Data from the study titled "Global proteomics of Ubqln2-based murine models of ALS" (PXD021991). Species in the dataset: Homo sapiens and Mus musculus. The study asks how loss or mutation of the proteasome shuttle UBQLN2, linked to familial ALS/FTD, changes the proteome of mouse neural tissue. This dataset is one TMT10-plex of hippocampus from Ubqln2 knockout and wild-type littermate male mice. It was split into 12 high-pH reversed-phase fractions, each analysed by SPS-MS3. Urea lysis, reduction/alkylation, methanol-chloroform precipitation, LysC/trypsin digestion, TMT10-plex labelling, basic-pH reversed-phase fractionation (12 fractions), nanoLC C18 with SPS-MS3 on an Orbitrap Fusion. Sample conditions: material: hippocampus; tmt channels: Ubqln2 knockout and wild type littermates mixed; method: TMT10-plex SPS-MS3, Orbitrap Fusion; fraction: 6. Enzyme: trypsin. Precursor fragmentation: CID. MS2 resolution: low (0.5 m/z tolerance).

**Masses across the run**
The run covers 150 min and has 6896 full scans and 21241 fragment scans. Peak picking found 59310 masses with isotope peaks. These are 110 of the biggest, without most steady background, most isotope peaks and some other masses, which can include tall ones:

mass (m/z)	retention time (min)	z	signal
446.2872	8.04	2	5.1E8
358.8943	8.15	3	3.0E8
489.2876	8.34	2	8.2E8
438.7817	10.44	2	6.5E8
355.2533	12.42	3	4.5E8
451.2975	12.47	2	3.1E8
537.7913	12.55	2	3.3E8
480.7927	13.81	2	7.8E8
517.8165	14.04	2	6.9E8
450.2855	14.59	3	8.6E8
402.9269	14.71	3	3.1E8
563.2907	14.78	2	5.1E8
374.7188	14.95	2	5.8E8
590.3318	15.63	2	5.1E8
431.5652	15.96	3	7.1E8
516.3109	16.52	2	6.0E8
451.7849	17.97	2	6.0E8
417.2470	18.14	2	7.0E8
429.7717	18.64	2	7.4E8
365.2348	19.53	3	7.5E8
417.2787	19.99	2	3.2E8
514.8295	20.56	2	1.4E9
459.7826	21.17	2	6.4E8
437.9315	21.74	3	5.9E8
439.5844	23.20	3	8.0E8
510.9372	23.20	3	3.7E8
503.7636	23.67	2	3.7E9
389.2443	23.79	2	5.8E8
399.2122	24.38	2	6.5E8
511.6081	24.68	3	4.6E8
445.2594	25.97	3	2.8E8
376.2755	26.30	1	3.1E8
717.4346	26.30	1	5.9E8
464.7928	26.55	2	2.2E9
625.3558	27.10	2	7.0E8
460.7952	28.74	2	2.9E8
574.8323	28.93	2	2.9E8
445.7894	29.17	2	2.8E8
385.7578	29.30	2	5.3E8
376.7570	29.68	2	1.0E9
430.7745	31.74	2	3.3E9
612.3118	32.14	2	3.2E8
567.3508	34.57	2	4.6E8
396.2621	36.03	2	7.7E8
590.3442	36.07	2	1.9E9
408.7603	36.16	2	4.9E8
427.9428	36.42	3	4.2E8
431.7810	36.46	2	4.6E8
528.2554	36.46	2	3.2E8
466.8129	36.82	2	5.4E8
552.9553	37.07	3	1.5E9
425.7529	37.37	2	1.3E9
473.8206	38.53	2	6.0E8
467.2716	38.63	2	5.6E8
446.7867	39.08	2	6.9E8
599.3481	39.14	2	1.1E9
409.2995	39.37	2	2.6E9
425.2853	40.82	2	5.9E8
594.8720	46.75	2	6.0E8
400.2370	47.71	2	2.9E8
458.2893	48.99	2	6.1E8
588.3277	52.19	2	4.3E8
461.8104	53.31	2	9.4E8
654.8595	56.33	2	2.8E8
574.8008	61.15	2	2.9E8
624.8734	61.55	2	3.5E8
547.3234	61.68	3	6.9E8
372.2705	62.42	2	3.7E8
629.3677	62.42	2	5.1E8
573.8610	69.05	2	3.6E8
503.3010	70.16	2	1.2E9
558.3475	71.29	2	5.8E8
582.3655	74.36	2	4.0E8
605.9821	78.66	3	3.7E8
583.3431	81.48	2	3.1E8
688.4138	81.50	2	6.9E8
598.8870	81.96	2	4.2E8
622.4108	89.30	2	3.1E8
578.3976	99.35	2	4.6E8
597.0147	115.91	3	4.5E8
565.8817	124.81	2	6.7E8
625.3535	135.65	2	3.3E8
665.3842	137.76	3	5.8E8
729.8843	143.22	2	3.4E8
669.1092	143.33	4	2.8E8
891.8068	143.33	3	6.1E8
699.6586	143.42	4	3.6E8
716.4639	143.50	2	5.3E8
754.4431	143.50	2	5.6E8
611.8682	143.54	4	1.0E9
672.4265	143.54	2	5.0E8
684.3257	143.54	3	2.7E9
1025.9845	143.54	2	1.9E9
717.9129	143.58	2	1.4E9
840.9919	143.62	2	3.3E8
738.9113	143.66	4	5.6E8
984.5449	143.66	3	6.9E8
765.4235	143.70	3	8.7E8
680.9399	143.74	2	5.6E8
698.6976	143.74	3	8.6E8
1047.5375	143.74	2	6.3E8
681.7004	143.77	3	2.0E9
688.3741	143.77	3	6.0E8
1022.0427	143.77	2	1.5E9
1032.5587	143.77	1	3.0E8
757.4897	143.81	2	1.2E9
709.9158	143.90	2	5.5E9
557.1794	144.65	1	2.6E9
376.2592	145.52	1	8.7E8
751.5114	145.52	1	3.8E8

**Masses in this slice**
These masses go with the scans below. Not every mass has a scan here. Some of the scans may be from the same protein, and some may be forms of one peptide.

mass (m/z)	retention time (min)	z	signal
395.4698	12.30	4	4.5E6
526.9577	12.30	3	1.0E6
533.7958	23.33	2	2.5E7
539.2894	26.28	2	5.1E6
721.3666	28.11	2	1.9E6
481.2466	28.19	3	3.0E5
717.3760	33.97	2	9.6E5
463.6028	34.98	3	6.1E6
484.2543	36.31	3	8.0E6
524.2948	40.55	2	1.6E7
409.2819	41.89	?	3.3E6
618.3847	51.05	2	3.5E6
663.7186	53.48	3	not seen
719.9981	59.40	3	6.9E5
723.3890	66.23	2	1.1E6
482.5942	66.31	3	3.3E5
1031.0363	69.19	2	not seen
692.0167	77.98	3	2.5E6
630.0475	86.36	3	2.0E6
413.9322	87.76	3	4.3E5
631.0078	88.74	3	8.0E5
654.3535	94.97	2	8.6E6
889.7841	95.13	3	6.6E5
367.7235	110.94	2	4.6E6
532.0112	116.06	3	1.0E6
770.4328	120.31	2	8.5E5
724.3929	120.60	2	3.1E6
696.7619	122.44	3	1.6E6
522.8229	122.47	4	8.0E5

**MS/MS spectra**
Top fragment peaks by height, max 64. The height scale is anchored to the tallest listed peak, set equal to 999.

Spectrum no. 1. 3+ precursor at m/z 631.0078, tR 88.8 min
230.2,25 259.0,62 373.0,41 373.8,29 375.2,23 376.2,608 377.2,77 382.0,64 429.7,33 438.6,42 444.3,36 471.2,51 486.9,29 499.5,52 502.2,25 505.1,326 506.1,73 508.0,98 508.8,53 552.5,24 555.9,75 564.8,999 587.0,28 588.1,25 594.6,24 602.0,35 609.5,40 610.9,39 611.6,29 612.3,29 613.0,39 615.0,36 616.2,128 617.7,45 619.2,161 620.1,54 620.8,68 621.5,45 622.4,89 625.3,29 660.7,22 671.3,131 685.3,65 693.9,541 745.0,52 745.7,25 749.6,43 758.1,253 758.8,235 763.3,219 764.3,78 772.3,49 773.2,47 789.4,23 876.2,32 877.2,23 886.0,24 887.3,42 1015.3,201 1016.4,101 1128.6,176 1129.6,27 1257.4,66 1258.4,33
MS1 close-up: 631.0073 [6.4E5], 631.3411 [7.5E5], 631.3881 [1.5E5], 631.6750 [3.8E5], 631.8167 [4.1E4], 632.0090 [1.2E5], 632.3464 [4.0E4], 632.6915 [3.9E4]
Ions assigned:
- 376.2: y1
- 377.2: y1 isotope
- 471.2: b2
- 505.1: y2
- 506.1: y2 isotope
- 508.0: b7 2+
- 564.8: b8 2+
- 610.9: y8 2+
- 616.2: y3-H2O
- 671.3: b4
- 693.9: b10 2+
- 758.1: b11 2+
- 763.3: y4
- 764.3: y4 isotope
- 772.3: b5
- 887.3: b6
- 1015.3: b7
- 1016.4: b7 isotope
- 1128.6: b8
- 1129.6: b8 isotope
First choice: [TMT6plex]-LQAETDQLEEEK[TMT6plex]
Posterior probability: 99%
Protein: Protein FosB (Fosb, P13346)

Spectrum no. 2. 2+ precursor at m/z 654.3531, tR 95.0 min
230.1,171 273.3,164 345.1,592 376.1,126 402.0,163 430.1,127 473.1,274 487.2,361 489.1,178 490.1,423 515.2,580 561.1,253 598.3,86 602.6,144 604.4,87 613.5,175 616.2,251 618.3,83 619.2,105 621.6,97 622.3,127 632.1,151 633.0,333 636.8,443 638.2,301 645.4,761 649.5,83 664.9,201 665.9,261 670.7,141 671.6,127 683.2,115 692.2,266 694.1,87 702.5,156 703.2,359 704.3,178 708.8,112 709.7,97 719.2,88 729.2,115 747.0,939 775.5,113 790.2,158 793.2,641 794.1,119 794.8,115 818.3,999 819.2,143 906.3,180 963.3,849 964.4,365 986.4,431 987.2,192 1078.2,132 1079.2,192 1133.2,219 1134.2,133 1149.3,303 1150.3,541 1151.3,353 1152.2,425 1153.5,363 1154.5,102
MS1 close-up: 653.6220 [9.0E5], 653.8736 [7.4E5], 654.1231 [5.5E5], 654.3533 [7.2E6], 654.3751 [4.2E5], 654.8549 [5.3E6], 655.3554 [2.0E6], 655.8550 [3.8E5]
Ions assigned:
- 345.1: b1
- 376.1: y3-NH3
- 402.0: b2
- 473.1: y4-NH3 or y9-H2O 2+
- 487.2: a3
- 490.1: y4
- 515.2: b3
- 561.1: y5
- 598.3: b4-H2O
- 616.2: b4
- 645.4: precursor-H2O 2+
- 692.2: y6
- 729.2: b5-H2O
- 793.2: y7
- 794.1: y7 isotope
- 818.3: b6
- 819.2: b6 isotope
- 906.3: y8
- 963.3: y9
- 964.4: y9 isotope
- 986.4: b8
First choice: [TMT6plex]-DGITMAPAFR
Posterior probability: 99%
Protein: Fibronectin type III and SPRY domain-containing protein 1 (Fsd1, Q7TPM6)

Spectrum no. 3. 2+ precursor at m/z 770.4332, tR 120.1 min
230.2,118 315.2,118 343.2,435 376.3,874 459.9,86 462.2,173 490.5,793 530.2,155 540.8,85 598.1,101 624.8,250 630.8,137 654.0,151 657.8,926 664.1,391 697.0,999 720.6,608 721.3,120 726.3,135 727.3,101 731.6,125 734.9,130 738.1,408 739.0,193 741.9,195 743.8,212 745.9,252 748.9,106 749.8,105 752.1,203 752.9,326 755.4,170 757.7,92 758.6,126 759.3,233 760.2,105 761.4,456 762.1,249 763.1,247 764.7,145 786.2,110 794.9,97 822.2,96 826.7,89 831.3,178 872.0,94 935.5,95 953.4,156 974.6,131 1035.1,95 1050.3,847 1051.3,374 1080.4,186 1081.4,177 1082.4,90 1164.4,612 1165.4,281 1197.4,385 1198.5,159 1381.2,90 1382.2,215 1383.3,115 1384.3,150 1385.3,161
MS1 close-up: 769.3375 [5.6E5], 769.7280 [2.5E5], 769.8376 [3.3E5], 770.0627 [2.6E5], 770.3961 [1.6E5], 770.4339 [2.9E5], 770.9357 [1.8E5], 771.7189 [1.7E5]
Ions assigned:
- 315.2: a1
- 343.2: b1
- 376.3: y1
- 462.2: a2
- 490.5: b2
- 752.1: y4
- 761.4: precursor-H2O 2+
- 935.5: b6
- 953.4: y6
- 1050.3: y7
- 1051.3: y7 isotope
- 1164.4: b8
- 1165.4: b8 isotope
- 1197.4: y8
- 1198.5: y8 isotope
First choice: [TMT6plex]-LFPNSFNDK[TMT6plex]
Posterior probability: 95%
Protein: Transformation/transcription domain-associated protein (Trrap, Q80YV3)

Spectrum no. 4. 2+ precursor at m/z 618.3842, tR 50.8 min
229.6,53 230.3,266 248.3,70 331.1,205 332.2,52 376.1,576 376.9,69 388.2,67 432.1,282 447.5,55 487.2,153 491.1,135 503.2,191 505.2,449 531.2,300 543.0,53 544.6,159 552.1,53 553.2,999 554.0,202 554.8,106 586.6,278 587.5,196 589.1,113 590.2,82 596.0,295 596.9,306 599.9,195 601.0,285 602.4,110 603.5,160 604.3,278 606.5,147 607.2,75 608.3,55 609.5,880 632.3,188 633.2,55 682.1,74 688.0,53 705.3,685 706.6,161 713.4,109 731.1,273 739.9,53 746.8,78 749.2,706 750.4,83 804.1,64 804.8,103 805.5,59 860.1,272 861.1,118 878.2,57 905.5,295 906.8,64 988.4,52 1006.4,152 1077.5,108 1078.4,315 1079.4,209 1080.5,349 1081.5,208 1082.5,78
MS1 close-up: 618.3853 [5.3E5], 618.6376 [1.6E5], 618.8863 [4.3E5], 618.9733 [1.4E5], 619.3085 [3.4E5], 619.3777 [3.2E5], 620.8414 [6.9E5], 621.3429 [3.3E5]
Ions assigned:
- 331.1: b1
- 376.1: y1
- 376.9: y1 isotope
- 432.1: b2
- 487.2: y2-H2O
- 503.2: a3
- 505.2: y2
- 531.2: b3
- 604.3: y3
- 609.5: precursor-H2O 2+
- 632.3: b4
- 633.2: b4 isotope
- 705.3: y4
- 905.5: y6
First choice: [TMT6plex]-TTVTVEK[TMT6plex]
Posterior probability: 99%
Protein: a variant or close relative of C2 domain-containing protein 5 (C2cd5, Q7TPS5)

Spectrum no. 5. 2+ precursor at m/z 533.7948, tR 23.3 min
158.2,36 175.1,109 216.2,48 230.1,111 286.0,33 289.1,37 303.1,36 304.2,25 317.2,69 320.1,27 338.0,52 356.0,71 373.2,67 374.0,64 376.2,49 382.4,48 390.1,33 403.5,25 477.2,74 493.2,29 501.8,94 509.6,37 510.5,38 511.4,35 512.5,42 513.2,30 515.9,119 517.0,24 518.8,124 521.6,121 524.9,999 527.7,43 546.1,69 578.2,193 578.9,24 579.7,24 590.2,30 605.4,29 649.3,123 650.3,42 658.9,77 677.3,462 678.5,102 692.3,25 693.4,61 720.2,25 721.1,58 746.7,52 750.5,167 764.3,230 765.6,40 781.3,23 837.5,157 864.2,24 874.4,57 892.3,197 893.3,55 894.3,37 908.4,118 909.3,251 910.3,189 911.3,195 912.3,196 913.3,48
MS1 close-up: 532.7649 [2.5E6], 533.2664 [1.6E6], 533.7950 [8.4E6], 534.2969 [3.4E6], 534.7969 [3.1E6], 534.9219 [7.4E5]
Ions assigned:
- 175.1: y1
- 286.0: y2-NH3
- 289.1: a1
- 303.1: y2
- 317.2: b1
- 356.0: b2-H2O
- 373.2: y3-NH3
- 390.1: y3
- 493.2: a3
- 524.9: precursor-H2O 2+
- 546.1: y5
- 578.2: b4
- 649.3: a5
- 677.3: b5
- 693.4: y6
- 750.5: y7
- 764.3: b6
- 874.4: b7-H2O
- 892.3: b7
- 893.3: b7 isotope
First choice: [TMT6plex]-SGFGVSQR
Posterior probability: 99%
Protein: Junctophilin-3 (Jph3, Q9ET77) (or a close relative)

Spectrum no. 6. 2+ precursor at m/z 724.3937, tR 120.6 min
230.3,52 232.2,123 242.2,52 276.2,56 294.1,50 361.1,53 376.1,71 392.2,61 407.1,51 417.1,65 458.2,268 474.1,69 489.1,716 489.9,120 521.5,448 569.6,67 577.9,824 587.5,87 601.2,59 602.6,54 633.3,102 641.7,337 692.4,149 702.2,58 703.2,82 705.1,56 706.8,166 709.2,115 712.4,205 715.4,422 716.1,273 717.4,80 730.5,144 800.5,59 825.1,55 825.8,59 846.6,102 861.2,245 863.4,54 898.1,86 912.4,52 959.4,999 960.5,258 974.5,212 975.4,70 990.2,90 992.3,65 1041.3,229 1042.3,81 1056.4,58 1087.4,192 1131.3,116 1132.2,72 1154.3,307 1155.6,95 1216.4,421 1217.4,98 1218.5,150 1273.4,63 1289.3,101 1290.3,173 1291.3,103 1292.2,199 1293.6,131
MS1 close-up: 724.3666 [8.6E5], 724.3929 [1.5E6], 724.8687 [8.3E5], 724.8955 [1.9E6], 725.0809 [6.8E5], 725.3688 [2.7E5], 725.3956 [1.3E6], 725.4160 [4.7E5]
Ions assigned:
- 232.2: y2
- 294.1: y5 2+
- 361.1: y3
- 474.1: y4
- 489.1: b3
- 489.9: b3 isotope
- 702.2: a5
- 715.4: precursor-H2O 2+
- 730.5: b5
- 846.6: y7
- 861.2: b6
- 959.4: y8
- 960.5: y8 isotope
- 974.5: b7
- 975.4: b7 isotope
- 1056.4: y9-H2O
- 1087.4: b8
- 1131.3: y10
- 1132.2: y10 isotope
- 1216.4: b9
- 1217.4: b9 isotope
- 1273.4: b10
First choice: [TMT6plex]-SGDIQMLLEGR
Posterior probability: 99%
Protein: Junctophilin-3 (Jph3, Q9ET77)

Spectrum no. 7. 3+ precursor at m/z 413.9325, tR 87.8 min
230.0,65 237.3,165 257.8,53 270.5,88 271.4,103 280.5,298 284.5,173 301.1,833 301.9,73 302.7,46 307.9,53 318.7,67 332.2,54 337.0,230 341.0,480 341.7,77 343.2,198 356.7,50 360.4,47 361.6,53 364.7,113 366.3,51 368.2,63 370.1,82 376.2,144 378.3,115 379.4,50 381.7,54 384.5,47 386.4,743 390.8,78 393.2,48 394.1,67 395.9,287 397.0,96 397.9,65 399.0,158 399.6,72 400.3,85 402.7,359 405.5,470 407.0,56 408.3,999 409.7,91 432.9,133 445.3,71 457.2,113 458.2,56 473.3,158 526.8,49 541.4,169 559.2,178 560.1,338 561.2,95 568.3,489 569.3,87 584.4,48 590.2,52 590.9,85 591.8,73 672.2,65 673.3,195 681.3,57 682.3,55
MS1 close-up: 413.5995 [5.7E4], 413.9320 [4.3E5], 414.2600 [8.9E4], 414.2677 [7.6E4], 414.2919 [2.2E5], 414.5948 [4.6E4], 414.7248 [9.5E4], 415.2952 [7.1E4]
Ions assigned:
- 237.3: y2 2+
- 301.1: y4 2+
- 337.0: y5 2+
- 343.2: b1
- 376.2: y1
- 432.9: b8 2+
- 473.3: y2
- 568.3: b4
- 569.3: b4 isotope
First choice: [TMT6plex]-LPAGAGAPK[TMT6plex]
Posterior probability: 90%
Protein: Tumor necrosis factor ligand superfamily member 13B (TNFSF13B, Q9Y275, Homo sapiens)

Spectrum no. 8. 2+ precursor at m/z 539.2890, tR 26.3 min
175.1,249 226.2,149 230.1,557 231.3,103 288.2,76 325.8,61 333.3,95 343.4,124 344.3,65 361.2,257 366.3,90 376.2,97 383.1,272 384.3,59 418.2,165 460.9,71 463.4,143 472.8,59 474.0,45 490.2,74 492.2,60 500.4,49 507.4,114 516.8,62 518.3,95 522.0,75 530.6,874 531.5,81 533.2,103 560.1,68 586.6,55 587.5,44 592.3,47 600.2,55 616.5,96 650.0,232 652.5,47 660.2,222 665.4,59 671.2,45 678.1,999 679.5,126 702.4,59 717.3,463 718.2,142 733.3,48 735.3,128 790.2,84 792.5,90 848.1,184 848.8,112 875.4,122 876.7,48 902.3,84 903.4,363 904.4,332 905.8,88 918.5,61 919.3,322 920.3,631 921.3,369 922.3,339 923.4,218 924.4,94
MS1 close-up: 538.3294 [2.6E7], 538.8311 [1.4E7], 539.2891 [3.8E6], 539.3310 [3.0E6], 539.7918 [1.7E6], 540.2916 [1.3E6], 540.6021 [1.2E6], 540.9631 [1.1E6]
Ions assigned:
- 175.1: y1
- 361.2: b1
- 383.1: y3-NH3
- 384.3: y3-NH3 isotope
- 418.2: b2
- 530.6: precursor-H2O 2+
- 660.2: y5
- 678.1: b4
- 717.3: y6
- 718.2: y6 isotope
- 875.4: a6
- 903.4: b6
First choice: [TMT6plex]-MGPYPQR
Posterior probability: 60%

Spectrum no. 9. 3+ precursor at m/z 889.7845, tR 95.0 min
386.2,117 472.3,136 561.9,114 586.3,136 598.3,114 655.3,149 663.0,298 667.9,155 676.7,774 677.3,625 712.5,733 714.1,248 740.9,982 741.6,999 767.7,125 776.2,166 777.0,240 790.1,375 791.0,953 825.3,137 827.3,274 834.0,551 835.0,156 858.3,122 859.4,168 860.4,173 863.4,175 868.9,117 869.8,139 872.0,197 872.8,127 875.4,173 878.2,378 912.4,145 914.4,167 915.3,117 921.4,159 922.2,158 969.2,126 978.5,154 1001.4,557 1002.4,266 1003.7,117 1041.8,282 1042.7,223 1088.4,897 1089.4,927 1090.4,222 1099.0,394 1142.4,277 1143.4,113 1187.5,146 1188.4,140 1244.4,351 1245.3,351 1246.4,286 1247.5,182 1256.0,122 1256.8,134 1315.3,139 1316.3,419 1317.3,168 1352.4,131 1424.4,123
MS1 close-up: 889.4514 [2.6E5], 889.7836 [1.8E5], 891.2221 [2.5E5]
Ions assigned:
- 386.2: b1
- 472.3: y4
- 561.9: b8 2+
- 676.7: b10 2+
- 712.5: b11 2+
- 740.9: b12 2+
- 790.1: b13 2+
- 827.3: y7
- 834.0: b14 2+
- 858.3: b6-NH3
- 875.4: b6
- 914.4: y8
- 915.3: y8 isotope
- 1001.4: y9
- 1002.4: y9 isotope
- 1088.4: y10
- 1089.4: b19-H2O 2+
- 1099.0: b19 2+
- 1142.4: b20 2+
- 1187.5: y11
- 1244.4: y12
- 1352.4: b10
First choice: [TMT6plex]-RFPSTGSC[Carbamidomethyl]TEAGVSSSLQNSPIR
Posterior probability: 99%
Protein: FERM domain-containing protein 4A (Frmd4a, Q8BIE6)

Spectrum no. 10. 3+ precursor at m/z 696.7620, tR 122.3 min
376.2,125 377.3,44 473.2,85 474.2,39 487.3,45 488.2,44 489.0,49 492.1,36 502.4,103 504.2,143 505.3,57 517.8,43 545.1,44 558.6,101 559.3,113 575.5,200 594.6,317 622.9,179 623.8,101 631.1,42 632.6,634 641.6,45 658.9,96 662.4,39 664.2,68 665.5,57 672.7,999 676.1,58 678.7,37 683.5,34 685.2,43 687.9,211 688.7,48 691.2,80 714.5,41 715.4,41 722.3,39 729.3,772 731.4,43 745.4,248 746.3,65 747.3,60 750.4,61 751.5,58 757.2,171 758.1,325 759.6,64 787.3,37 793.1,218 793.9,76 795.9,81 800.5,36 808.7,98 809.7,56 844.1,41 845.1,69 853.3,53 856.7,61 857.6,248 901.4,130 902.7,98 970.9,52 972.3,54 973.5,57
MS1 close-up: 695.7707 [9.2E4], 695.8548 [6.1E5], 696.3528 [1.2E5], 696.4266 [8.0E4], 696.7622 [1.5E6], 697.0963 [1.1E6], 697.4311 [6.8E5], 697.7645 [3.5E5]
Ions assigned:
- 376.2: y1
- 377.3: y1 isotope
- 502.4: b8 2+
- 504.2: y2
- 505.3: y2 isotope
- 559.3: b9 2+
- 575.5: y3
- 594.6: b10 2+
- 622.9: b11 2+
- 672.7: b12 2+
- 729.3: b13 2+
- 745.4: y5
- 746.3: y5 isotope
- 750.4: b5
- 757.2: b14 2+
- 793.1: b15 2+
- 795.9: y14 2+
- 901.4: y7
First choice: [TMT6plex]-VGINHGPVIAGVIGAQK[TMT6plex]
Posterior probability: 99%
Protein: Adenylate cyclase type 2 (Adcy2, Q80TL1)

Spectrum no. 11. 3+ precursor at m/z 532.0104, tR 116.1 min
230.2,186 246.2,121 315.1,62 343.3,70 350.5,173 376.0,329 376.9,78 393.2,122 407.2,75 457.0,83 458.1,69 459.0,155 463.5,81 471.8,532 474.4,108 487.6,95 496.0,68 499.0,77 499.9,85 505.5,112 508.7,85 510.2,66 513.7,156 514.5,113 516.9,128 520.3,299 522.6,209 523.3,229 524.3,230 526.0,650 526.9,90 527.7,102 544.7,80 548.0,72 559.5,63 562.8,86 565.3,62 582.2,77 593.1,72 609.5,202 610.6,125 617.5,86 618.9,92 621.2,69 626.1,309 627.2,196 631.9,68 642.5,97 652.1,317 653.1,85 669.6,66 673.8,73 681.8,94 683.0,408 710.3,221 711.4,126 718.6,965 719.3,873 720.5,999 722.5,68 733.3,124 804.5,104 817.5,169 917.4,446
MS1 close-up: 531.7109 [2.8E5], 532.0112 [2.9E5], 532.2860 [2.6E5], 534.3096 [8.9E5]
Ions assigned:
- 315.1: a1
- 343.3: b1
- 376.0: y1
- 376.9: y1 isotope
- 407.2: b3 2+
- 471.8: b4 2+
- 505.5: y2
- 526.0: precursor-H2O 3+
- 626.1: y6 2+
- 652.1: y3
- 653.1: y3 isotope
First choice: [TMT6plex]-IK[TMT6plex]LEFEK[TMT6plex]
Posterior probability: 95%
Protein: Adenylate cyclase type 2 (Adcy2, Q80TL1)

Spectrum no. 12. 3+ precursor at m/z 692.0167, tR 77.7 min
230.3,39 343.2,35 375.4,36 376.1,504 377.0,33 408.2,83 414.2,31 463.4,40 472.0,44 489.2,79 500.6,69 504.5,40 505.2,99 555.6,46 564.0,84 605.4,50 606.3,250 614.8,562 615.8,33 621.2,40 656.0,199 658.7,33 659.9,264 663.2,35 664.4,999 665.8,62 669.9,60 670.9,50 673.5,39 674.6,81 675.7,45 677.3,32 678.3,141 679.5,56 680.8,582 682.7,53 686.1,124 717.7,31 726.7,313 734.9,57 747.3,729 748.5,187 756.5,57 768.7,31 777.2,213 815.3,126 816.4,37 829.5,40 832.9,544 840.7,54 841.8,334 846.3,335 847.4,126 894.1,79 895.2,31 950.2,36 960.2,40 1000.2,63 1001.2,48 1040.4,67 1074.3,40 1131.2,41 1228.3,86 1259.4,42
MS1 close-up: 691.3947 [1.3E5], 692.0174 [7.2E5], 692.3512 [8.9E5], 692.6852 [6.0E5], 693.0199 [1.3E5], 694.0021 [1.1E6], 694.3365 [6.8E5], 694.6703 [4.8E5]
Ions assigned:
- 343.2: b1
- 408.2: y6 2+
- 500.6: y8 2+
- 564.0: y4
- 614.8: y10 2+
- 656.0: y11-NH3 2+
- 664.4: y11 2+
- 678.3: y5
- 679.5: y5 isotope
- 686.1: precursor-H2O 3+
- 747.3: b5
- 748.5: b5 isotope
- 815.3: y6
- 816.4: y6 isotope
- 846.3: b6
- 847.4: b6 isotope
- 1000.2: y8
- 1001.2: y8 isotope
- 1074.3: b8
- 1228.3: y10
- 1259.4: b10
First choice: [TMT6plex]-ISTTDVPMGQHNFQNR
Posterior probability: 99%
Protein: Adenylate cyclase type 2 (Adcy2, Q80TL1)

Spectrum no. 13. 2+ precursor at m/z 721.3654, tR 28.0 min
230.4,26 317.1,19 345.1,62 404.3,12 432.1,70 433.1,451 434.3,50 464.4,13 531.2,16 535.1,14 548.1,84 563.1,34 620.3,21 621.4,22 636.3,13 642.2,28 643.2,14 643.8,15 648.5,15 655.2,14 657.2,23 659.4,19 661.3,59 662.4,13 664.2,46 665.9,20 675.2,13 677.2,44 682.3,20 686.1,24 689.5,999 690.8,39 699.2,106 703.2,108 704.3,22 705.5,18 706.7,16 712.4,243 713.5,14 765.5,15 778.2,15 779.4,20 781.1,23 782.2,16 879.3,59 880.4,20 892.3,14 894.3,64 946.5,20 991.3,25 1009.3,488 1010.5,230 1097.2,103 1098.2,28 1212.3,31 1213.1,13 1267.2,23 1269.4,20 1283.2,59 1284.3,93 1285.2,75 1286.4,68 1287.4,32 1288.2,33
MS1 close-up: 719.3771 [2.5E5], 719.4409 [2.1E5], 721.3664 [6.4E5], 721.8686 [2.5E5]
Ions assigned:
- 345.1: b1
- 432.1: b2
- 433.1: y2
- 548.1: y3
- 563.1: b3
- 664.2: b4
- 677.2: y4
- 712.4: precursor-H2O 2+
- 879.3: y6
- 880.4: y6 isotope
- 894.3: b6
- 991.3: b7-H2O
- 1009.3: b7
- 1097.2: y8
- 1098.2: y8 isotope
First choice: [TMT6plex]-DSMTTEN[Deamidated]GK[TMT6plex]
Posterior probability: 99%
Protein: Adenylate cyclase type 2 (Adcy2, Q80TL1)

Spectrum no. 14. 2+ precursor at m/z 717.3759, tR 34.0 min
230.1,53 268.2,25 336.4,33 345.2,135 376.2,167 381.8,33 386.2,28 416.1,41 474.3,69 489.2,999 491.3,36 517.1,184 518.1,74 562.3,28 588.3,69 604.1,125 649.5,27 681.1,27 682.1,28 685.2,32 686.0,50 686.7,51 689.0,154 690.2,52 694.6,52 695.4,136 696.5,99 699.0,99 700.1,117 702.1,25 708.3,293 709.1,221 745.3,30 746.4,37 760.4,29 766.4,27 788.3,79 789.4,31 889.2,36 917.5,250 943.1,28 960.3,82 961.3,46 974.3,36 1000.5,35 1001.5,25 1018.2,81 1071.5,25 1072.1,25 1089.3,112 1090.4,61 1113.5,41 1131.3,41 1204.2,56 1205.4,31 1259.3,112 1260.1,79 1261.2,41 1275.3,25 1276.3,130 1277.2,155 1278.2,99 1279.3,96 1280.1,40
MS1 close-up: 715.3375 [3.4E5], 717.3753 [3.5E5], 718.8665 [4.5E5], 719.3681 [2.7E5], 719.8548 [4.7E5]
Ions assigned:
- 345.2: b1
- 416.1: y3
- 517.1: y4
- 518.1: y4 isotope
- 588.3: b3
- 689.0: b4
- 690.2: b4 isotope
- 708.3: precursor-H2O 2+
- 745.3: y6
- 788.3: b5
- 789.4: b5 isotope
- 889.2: a6
- 917.5: b6
- 960.3: y8
- 961.3: y8 isotope
- 1018.2: b7
- 1071.5: y9-H2O
- 1089.3: y9
- 1090.4: y9 isotope
- 1113.5: b8-H2O
- 1131.3: b8
- 1259.3: b9
First choice: [TMT6plex]-DQ[Deamidated]NTVETLQR
Posterior probability: 90%
Next best: [TMT6plex]-DQN[Deamidated]TVETLQR, 5%
The peaks do not settle the modification site.
Protein: Spectrin beta chain, non-erythrocytic 1 (Sptbn1, Q62261)

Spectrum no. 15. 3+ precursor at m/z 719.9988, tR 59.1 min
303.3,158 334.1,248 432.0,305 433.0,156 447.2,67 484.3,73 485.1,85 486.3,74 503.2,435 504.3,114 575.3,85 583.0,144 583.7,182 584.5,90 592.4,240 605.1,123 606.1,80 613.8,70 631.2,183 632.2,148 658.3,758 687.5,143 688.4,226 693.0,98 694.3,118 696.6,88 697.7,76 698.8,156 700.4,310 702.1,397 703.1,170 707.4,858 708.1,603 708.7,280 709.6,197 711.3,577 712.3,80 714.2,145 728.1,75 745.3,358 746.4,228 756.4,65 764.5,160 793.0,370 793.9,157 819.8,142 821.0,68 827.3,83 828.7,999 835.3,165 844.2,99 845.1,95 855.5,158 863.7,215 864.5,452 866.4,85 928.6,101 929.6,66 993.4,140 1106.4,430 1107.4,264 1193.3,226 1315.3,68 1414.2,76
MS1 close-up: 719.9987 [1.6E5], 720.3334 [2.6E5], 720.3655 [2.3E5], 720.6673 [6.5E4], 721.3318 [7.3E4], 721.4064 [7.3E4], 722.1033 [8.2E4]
Ions assigned:
- 303.3: y2
- 432.0: y3
- 484.3: b7 2+
- 485.1: y4-H2O
- 503.2: y4
- 504.3: y4 isotope
- 592.4: b9 2+
- 631.2: y6
- 658.3: b10 2+
- 707.4: b11 2+
- 711.3: y13 2+
- 714.2: precursor-H2O 3+
- 728.1: y7-NH3
- 745.3: y7
- 764.5: b12 2+
- 793.0: b13 2+
- 827.3: y15 2+ or y8-NH3
- 828.7: b14 2+
- 844.2: y8
- 863.7: b15 2+
- 866.4: b6
- 928.6: b16 2+
First choice: [TMT6plex]-M[Oxidation]AGTMETSEMVNGAAEQR
Posterior probability: 65%
Next best: [TMT6plex]-MAGTM[Oxidation]ETSEMVNGAAEQR, 30%
The peaks do not settle the modification site.
Protein: Spectrin beta chain, non-erythrocytic 1 (Sptbn1, Q62261)

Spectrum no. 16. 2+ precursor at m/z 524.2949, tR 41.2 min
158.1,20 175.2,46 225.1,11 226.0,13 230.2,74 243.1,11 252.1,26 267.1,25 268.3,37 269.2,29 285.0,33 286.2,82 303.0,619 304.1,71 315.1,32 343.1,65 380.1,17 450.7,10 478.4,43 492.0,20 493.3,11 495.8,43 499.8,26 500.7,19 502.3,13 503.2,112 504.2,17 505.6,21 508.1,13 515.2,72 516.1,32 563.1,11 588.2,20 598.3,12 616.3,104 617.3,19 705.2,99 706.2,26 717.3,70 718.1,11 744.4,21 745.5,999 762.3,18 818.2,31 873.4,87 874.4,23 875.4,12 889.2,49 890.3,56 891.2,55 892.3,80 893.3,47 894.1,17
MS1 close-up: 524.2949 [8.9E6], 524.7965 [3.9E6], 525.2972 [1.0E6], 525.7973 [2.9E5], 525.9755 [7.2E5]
Ions assigned: no ion series assigned
First choice: not identified

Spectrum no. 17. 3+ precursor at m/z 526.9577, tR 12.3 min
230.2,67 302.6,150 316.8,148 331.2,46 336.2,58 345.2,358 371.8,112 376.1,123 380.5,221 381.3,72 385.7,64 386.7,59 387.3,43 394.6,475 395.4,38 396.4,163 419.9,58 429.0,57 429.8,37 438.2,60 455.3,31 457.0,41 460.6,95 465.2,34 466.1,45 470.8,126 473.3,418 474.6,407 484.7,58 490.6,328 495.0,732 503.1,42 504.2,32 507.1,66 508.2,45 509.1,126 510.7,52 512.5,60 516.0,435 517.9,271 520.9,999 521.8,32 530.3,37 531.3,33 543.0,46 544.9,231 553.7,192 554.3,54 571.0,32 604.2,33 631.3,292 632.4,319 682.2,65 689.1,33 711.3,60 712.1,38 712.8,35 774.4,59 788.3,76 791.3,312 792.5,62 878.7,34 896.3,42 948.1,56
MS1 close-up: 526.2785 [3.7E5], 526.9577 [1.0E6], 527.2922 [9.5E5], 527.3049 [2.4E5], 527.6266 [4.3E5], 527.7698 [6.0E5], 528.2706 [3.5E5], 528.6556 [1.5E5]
Ions assigned:
- 316.8: b4 2+ or b7 3+
- 345.2: b5 2+
- 376.1: y1
- 394.6: b6 2+
- 396.4: y5 2+
- 438.2: b2
- 473.3: y2
- 474.6: b7 2+ or y7 2+
- 495.0: b3
- 520.9: precursor-H2O 3+
- 530.3: y3
- 544.9: b9-H2O 2+
- 553.7: b9 2+
- 631.3: y4
- 632.4: b4
- 788.3: b6
- 791.3: y5
- 792.5: y5 isotope
First choice: [TMT6plex]-AHGHGVC[Carbamidomethyl]TGPK[TMT6plex]
Posterior probability: 99%
Protein: Junctophilin-3 (Jph3, Q9ET77)

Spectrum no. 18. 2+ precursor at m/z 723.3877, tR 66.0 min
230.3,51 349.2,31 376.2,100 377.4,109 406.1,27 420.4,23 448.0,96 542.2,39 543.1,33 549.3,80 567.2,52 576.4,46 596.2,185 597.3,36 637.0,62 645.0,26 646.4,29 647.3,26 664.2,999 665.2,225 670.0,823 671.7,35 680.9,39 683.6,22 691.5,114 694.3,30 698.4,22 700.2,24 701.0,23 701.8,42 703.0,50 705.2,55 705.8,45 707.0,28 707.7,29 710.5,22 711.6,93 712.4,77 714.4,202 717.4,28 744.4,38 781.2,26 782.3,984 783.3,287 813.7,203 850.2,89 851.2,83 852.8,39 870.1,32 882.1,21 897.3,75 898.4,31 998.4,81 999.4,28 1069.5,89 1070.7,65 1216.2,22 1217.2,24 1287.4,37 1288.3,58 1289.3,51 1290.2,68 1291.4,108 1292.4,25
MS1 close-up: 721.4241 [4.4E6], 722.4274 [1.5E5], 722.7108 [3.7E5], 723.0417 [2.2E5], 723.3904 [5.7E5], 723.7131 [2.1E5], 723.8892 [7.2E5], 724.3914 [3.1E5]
Ions assigned:
- 349.2: a1
- 376.2: y1
- 377.4: b1
- 448.0: b2
- 549.3: b3
- 596.2: y3
- 597.3: y3 isotope
- 664.2: b4
- 665.2: b4 isotope
- 714.4: precursor-H2O 2+
- 782.3: y5
- 783.3: y5 isotope
- 850.2: b6
- 897.3: y6
- 898.4: y6 isotope
- 998.4: y7
- 999.4: y7 isotope
- 1069.5: y8
- 1070.7: y8 isotope
First choice: [TMT6plex]-FATDGEGYK[TMT6plex]
Posterior probability: 99%
Protein: Spectrin beta chain, non-erythrocytic 1 (Sptbn1, Q62261)

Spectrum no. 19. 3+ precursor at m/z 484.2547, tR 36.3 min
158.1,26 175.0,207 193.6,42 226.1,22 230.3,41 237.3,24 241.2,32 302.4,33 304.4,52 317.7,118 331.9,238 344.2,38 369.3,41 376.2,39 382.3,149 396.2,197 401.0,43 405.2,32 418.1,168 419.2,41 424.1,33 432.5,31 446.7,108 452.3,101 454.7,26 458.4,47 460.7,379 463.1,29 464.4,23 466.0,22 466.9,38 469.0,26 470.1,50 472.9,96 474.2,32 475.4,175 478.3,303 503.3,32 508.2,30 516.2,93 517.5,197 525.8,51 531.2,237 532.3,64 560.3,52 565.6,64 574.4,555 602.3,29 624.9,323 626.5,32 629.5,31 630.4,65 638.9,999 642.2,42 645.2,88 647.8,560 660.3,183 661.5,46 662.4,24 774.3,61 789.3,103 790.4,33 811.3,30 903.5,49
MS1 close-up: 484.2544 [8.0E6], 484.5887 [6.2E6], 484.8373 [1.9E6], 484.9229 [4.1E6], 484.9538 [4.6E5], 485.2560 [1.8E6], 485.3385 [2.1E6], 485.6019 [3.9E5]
Ions assigned:
- 158.1: y1-NH3
- 175.0: y1
- 331.9: b3 2+
- 396.2: b4 2+
- 418.1: y3
- 419.2: y3 isotope
- 460.7: b5 2+
- 478.3: precursor-H2O 3+
- 516.2: b2-NH3
- 517.5: b6 2+
- 531.2: y4
- 532.3: y4 isotope
- 574.4: b7 2+
- 638.9: b8 2+
- 645.2: b3-NH3
- 660.3: y5
- 789.3: y6
- 790.4: y6 isotope
First choice: [TMT6plex]-RFEEELNER
Posterior probability: 99%
Protein: Adenylate cyclase type 2 (Adcy2, Q80TL1)

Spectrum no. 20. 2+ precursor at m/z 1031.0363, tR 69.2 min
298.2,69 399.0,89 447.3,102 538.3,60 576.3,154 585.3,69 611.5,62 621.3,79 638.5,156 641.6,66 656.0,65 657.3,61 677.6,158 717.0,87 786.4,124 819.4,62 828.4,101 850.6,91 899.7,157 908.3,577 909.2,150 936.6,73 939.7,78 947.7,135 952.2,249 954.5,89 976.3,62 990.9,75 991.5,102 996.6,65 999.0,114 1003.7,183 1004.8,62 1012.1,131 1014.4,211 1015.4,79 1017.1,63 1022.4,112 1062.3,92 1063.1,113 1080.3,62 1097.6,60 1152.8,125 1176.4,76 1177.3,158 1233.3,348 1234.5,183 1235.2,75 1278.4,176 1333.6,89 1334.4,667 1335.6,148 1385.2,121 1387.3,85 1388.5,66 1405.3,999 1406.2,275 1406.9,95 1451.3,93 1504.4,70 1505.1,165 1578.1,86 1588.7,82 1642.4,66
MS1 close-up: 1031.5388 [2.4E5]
Ions assigned:
- 447.3: y2
- 576.3: y3
- 638.5: b7-H2O
- 819.4: y6
- 828.4: b9
- 908.3: y16 2+
- 947.7: y7
- 952.2: y17 2+
- 1062.3: y8
- 1176.4: y9
- 1233.3: y10
- 1234.5: y10 isotope
- 1334.4: y11
- 1335.6: y11 isotope
- 1405.3: y12
- 1406.2: y12 isotope
- 1588.7: y14-NH3
First choice: TGSPLTVATGNDQAATEAK[TMT6plex]
Posterior probability: 99%
Protein: SH3-containing GRB2-like protein 3-interacting protein 1 (Sgip1, Q8VD37)

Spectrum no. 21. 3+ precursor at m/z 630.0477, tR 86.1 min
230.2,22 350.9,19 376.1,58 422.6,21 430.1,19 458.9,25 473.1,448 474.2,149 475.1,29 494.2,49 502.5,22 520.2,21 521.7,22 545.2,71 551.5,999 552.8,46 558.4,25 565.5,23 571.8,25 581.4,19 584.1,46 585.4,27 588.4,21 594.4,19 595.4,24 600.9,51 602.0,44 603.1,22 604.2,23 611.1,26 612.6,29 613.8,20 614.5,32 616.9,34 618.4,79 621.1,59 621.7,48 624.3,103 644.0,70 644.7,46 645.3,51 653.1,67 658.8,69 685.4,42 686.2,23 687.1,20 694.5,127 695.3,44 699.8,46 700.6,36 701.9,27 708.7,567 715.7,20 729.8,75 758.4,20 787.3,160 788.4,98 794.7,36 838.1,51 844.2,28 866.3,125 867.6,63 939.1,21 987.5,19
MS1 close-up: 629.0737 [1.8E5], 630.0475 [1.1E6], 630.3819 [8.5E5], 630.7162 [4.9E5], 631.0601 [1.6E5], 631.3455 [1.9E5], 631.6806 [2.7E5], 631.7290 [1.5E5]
Ions assigned:
- 376.1: y1
- 473.1: y2
- 474.2: y2 isotope
- 551.5: b7 2+
- 624.3: precursor-H2O 3+
- 708.7: b9 2+
- 787.3: y4
- 788.4: y4 isotope
First choice: [TMT6plex]-K[TMT6plex]LTGGAN[Deamidated]WQPK[TMT6plex]
Posterior probability: 35%
Next best: [TMT6plex]-K[TMT6plex]LTGGANWQ[Deamidated]PK[TMT6plex], 15%
The peaks do not settle the modification site.
Protein: Clathrin coat assembly protein AP180 (Snap91, Q61548), if the peptide is right

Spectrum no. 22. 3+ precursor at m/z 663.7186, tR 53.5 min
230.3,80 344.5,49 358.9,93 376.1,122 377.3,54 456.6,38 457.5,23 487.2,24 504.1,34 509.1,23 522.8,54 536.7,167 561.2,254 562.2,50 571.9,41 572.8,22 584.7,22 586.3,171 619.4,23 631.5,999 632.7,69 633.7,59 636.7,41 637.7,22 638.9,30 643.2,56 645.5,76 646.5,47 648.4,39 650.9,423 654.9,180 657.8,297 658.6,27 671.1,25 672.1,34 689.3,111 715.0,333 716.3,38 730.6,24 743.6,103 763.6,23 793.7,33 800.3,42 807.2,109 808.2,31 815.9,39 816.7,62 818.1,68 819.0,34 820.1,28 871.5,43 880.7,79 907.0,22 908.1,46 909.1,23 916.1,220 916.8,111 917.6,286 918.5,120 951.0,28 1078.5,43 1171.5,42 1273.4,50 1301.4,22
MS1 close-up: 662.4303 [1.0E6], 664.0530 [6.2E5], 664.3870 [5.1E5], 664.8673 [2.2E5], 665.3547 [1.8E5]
Ions assigned:
- 358.9: b2 2+ or b1
- 376.1: y1
- 487.2: y2-NH3
- 504.1: y2
- 536.7: b5 2+
- 561.2: y3
- 562.2: y3 isotope
- 586.3: b6 2+
- 650.9: b7 2+
- 657.8: precursor-H2O 3+
- 689.3: y4
- 715.0: b8 2+
- 716.3: b2
- 743.6: b9 2+
- 807.2: b10 2+ or y10-H2O 2+
- 815.9: y10 2+
- 917.6: y6
- 918.5: y6 isotope
- 1171.5: b6
First choice: [TMT6plex]-EK[TMT6plex]PVC[Carbamidomethyl]VEQGQK[TMT6plex]
Posterior probability: 99%
Protein: Rho-related GTP-binding protein RhoQ (Rhoq, Q8R527)

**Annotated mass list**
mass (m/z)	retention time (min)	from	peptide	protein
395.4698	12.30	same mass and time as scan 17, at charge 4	[TMT6plex]-AHGHGVC[Carbamidomethyl]TGPK[TMT6plex]	Jph3
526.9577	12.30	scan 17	[TMT6plex]-AHGHGVC[Carbamidomethyl]TGPK[TMT6plex]	Jph3
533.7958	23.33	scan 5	[TMT6plex]-SGFGVSQR	Jph3 (or a close relative)
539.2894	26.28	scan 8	[TMT6plex]-MGPYPQR (uncertain)	-
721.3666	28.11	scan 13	[TMT6plex]-DSMTTEN[Deamidated]GK[TMT6plex]	Adcy2
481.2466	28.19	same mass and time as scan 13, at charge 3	[TMT6plex]-DSMTTEN[Deamidated]GK[TMT6plex]	Adcy2
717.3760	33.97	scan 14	[TMT6plex]-DQ[Deamidated]NTVETLQR (site uncertain)	Sptbn1
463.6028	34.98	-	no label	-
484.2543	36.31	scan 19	[TMT6plex]-RFEEELNER	Adcy2
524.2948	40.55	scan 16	no label	-
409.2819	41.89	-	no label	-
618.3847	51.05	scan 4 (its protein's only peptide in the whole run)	[TMT6plex]-TTVTVEK[TMT6plex]	a variant or close relative of C2cd5 (rests on one peptide)
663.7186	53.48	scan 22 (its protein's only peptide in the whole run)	[TMT6plex]-EK[TMT6plex]PVC[Carbamidomethyl]VEQGQK[TMT6plex]	Rhoq (rests on one peptide)
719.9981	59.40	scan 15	[TMT6plex]-M[Oxidation]AGTMETSEMVNGAAEQR (site uncertain)	Sptbn1
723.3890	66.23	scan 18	[TMT6plex]-FATDGEGYK[TMT6plex]	Sptbn1
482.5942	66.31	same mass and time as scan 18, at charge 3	[TMT6plex]-FATDGEGYK[TMT6plex]	Sptbn1
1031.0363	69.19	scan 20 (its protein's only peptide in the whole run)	TGSPLTVATGNDQAATEAK[TMT6plex]	Sgip1 (rests on one peptide)
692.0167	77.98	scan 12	[TMT6plex]-ISTTDVPMGQHNFQNR	Adcy2
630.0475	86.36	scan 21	[TMT6plex]-K[TMT6plex]LTGGAN[Deamidated]WQPK[TMT6plex] (only a guess)	Snap91, if the peptide is right
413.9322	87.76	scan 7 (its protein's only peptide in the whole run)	[TMT6plex]-LPAGAGAPK[TMT6plex]	TNFSF13B (rests on one peptide)
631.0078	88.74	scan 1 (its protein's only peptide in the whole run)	[TMT6plex]-LQAETDQLEEEK[TMT6plex]	Fosb (rests on one peptide)
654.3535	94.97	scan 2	[TMT6plex]-DGITMAPAFR	Fsd1
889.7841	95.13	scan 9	[TMT6plex]-RFPSTGSC[Carbamidomethyl]TEAGVSSSLQNSPIR	Frmd4a
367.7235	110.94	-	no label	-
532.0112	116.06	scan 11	[TMT6plex]-IK[TMT6plex]LEFEK[TMT6plex]	Adcy2
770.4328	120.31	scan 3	[TMT6plex]-LFPNSFNDK[TMT6plex]	Trrap
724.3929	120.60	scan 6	[TMT6plex]-SGDIQMLLEGR	Jph3
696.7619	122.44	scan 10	[TMT6plex]-VGINHGPVIAGVIGAQK[TMT6plex]	Adcy2
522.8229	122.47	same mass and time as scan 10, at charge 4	[TMT6plex]-VGINHGPVIAGVIGAQK[TMT6plex]	Adcy2

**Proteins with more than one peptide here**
- Scans 5, 6 and 17: 3 peptides of Junctophilin-3 (Jph3, Q9ET77). These scans cover residues 24-34, 298-305 and 512-522 of its 744 residues. 1 of the peptides could also come from a close relative.
- Scans 10, 11, 12, 13 and 19: 5 peptides of Adenylate cyclase type 2 (Adcy2, Q80TL1). These scans cover residues 230-236, 513-537, 547-555 and 998-1014 of its 1090 residues.
- Scans 14, 15 and 18: 3 peptides of Spectrin beta chain, non-erythrocytic 1 (Sptbn1, Q62261). These scans cover residues 594-602, 1835-1844 and 2140-2157 of its 2363 residues.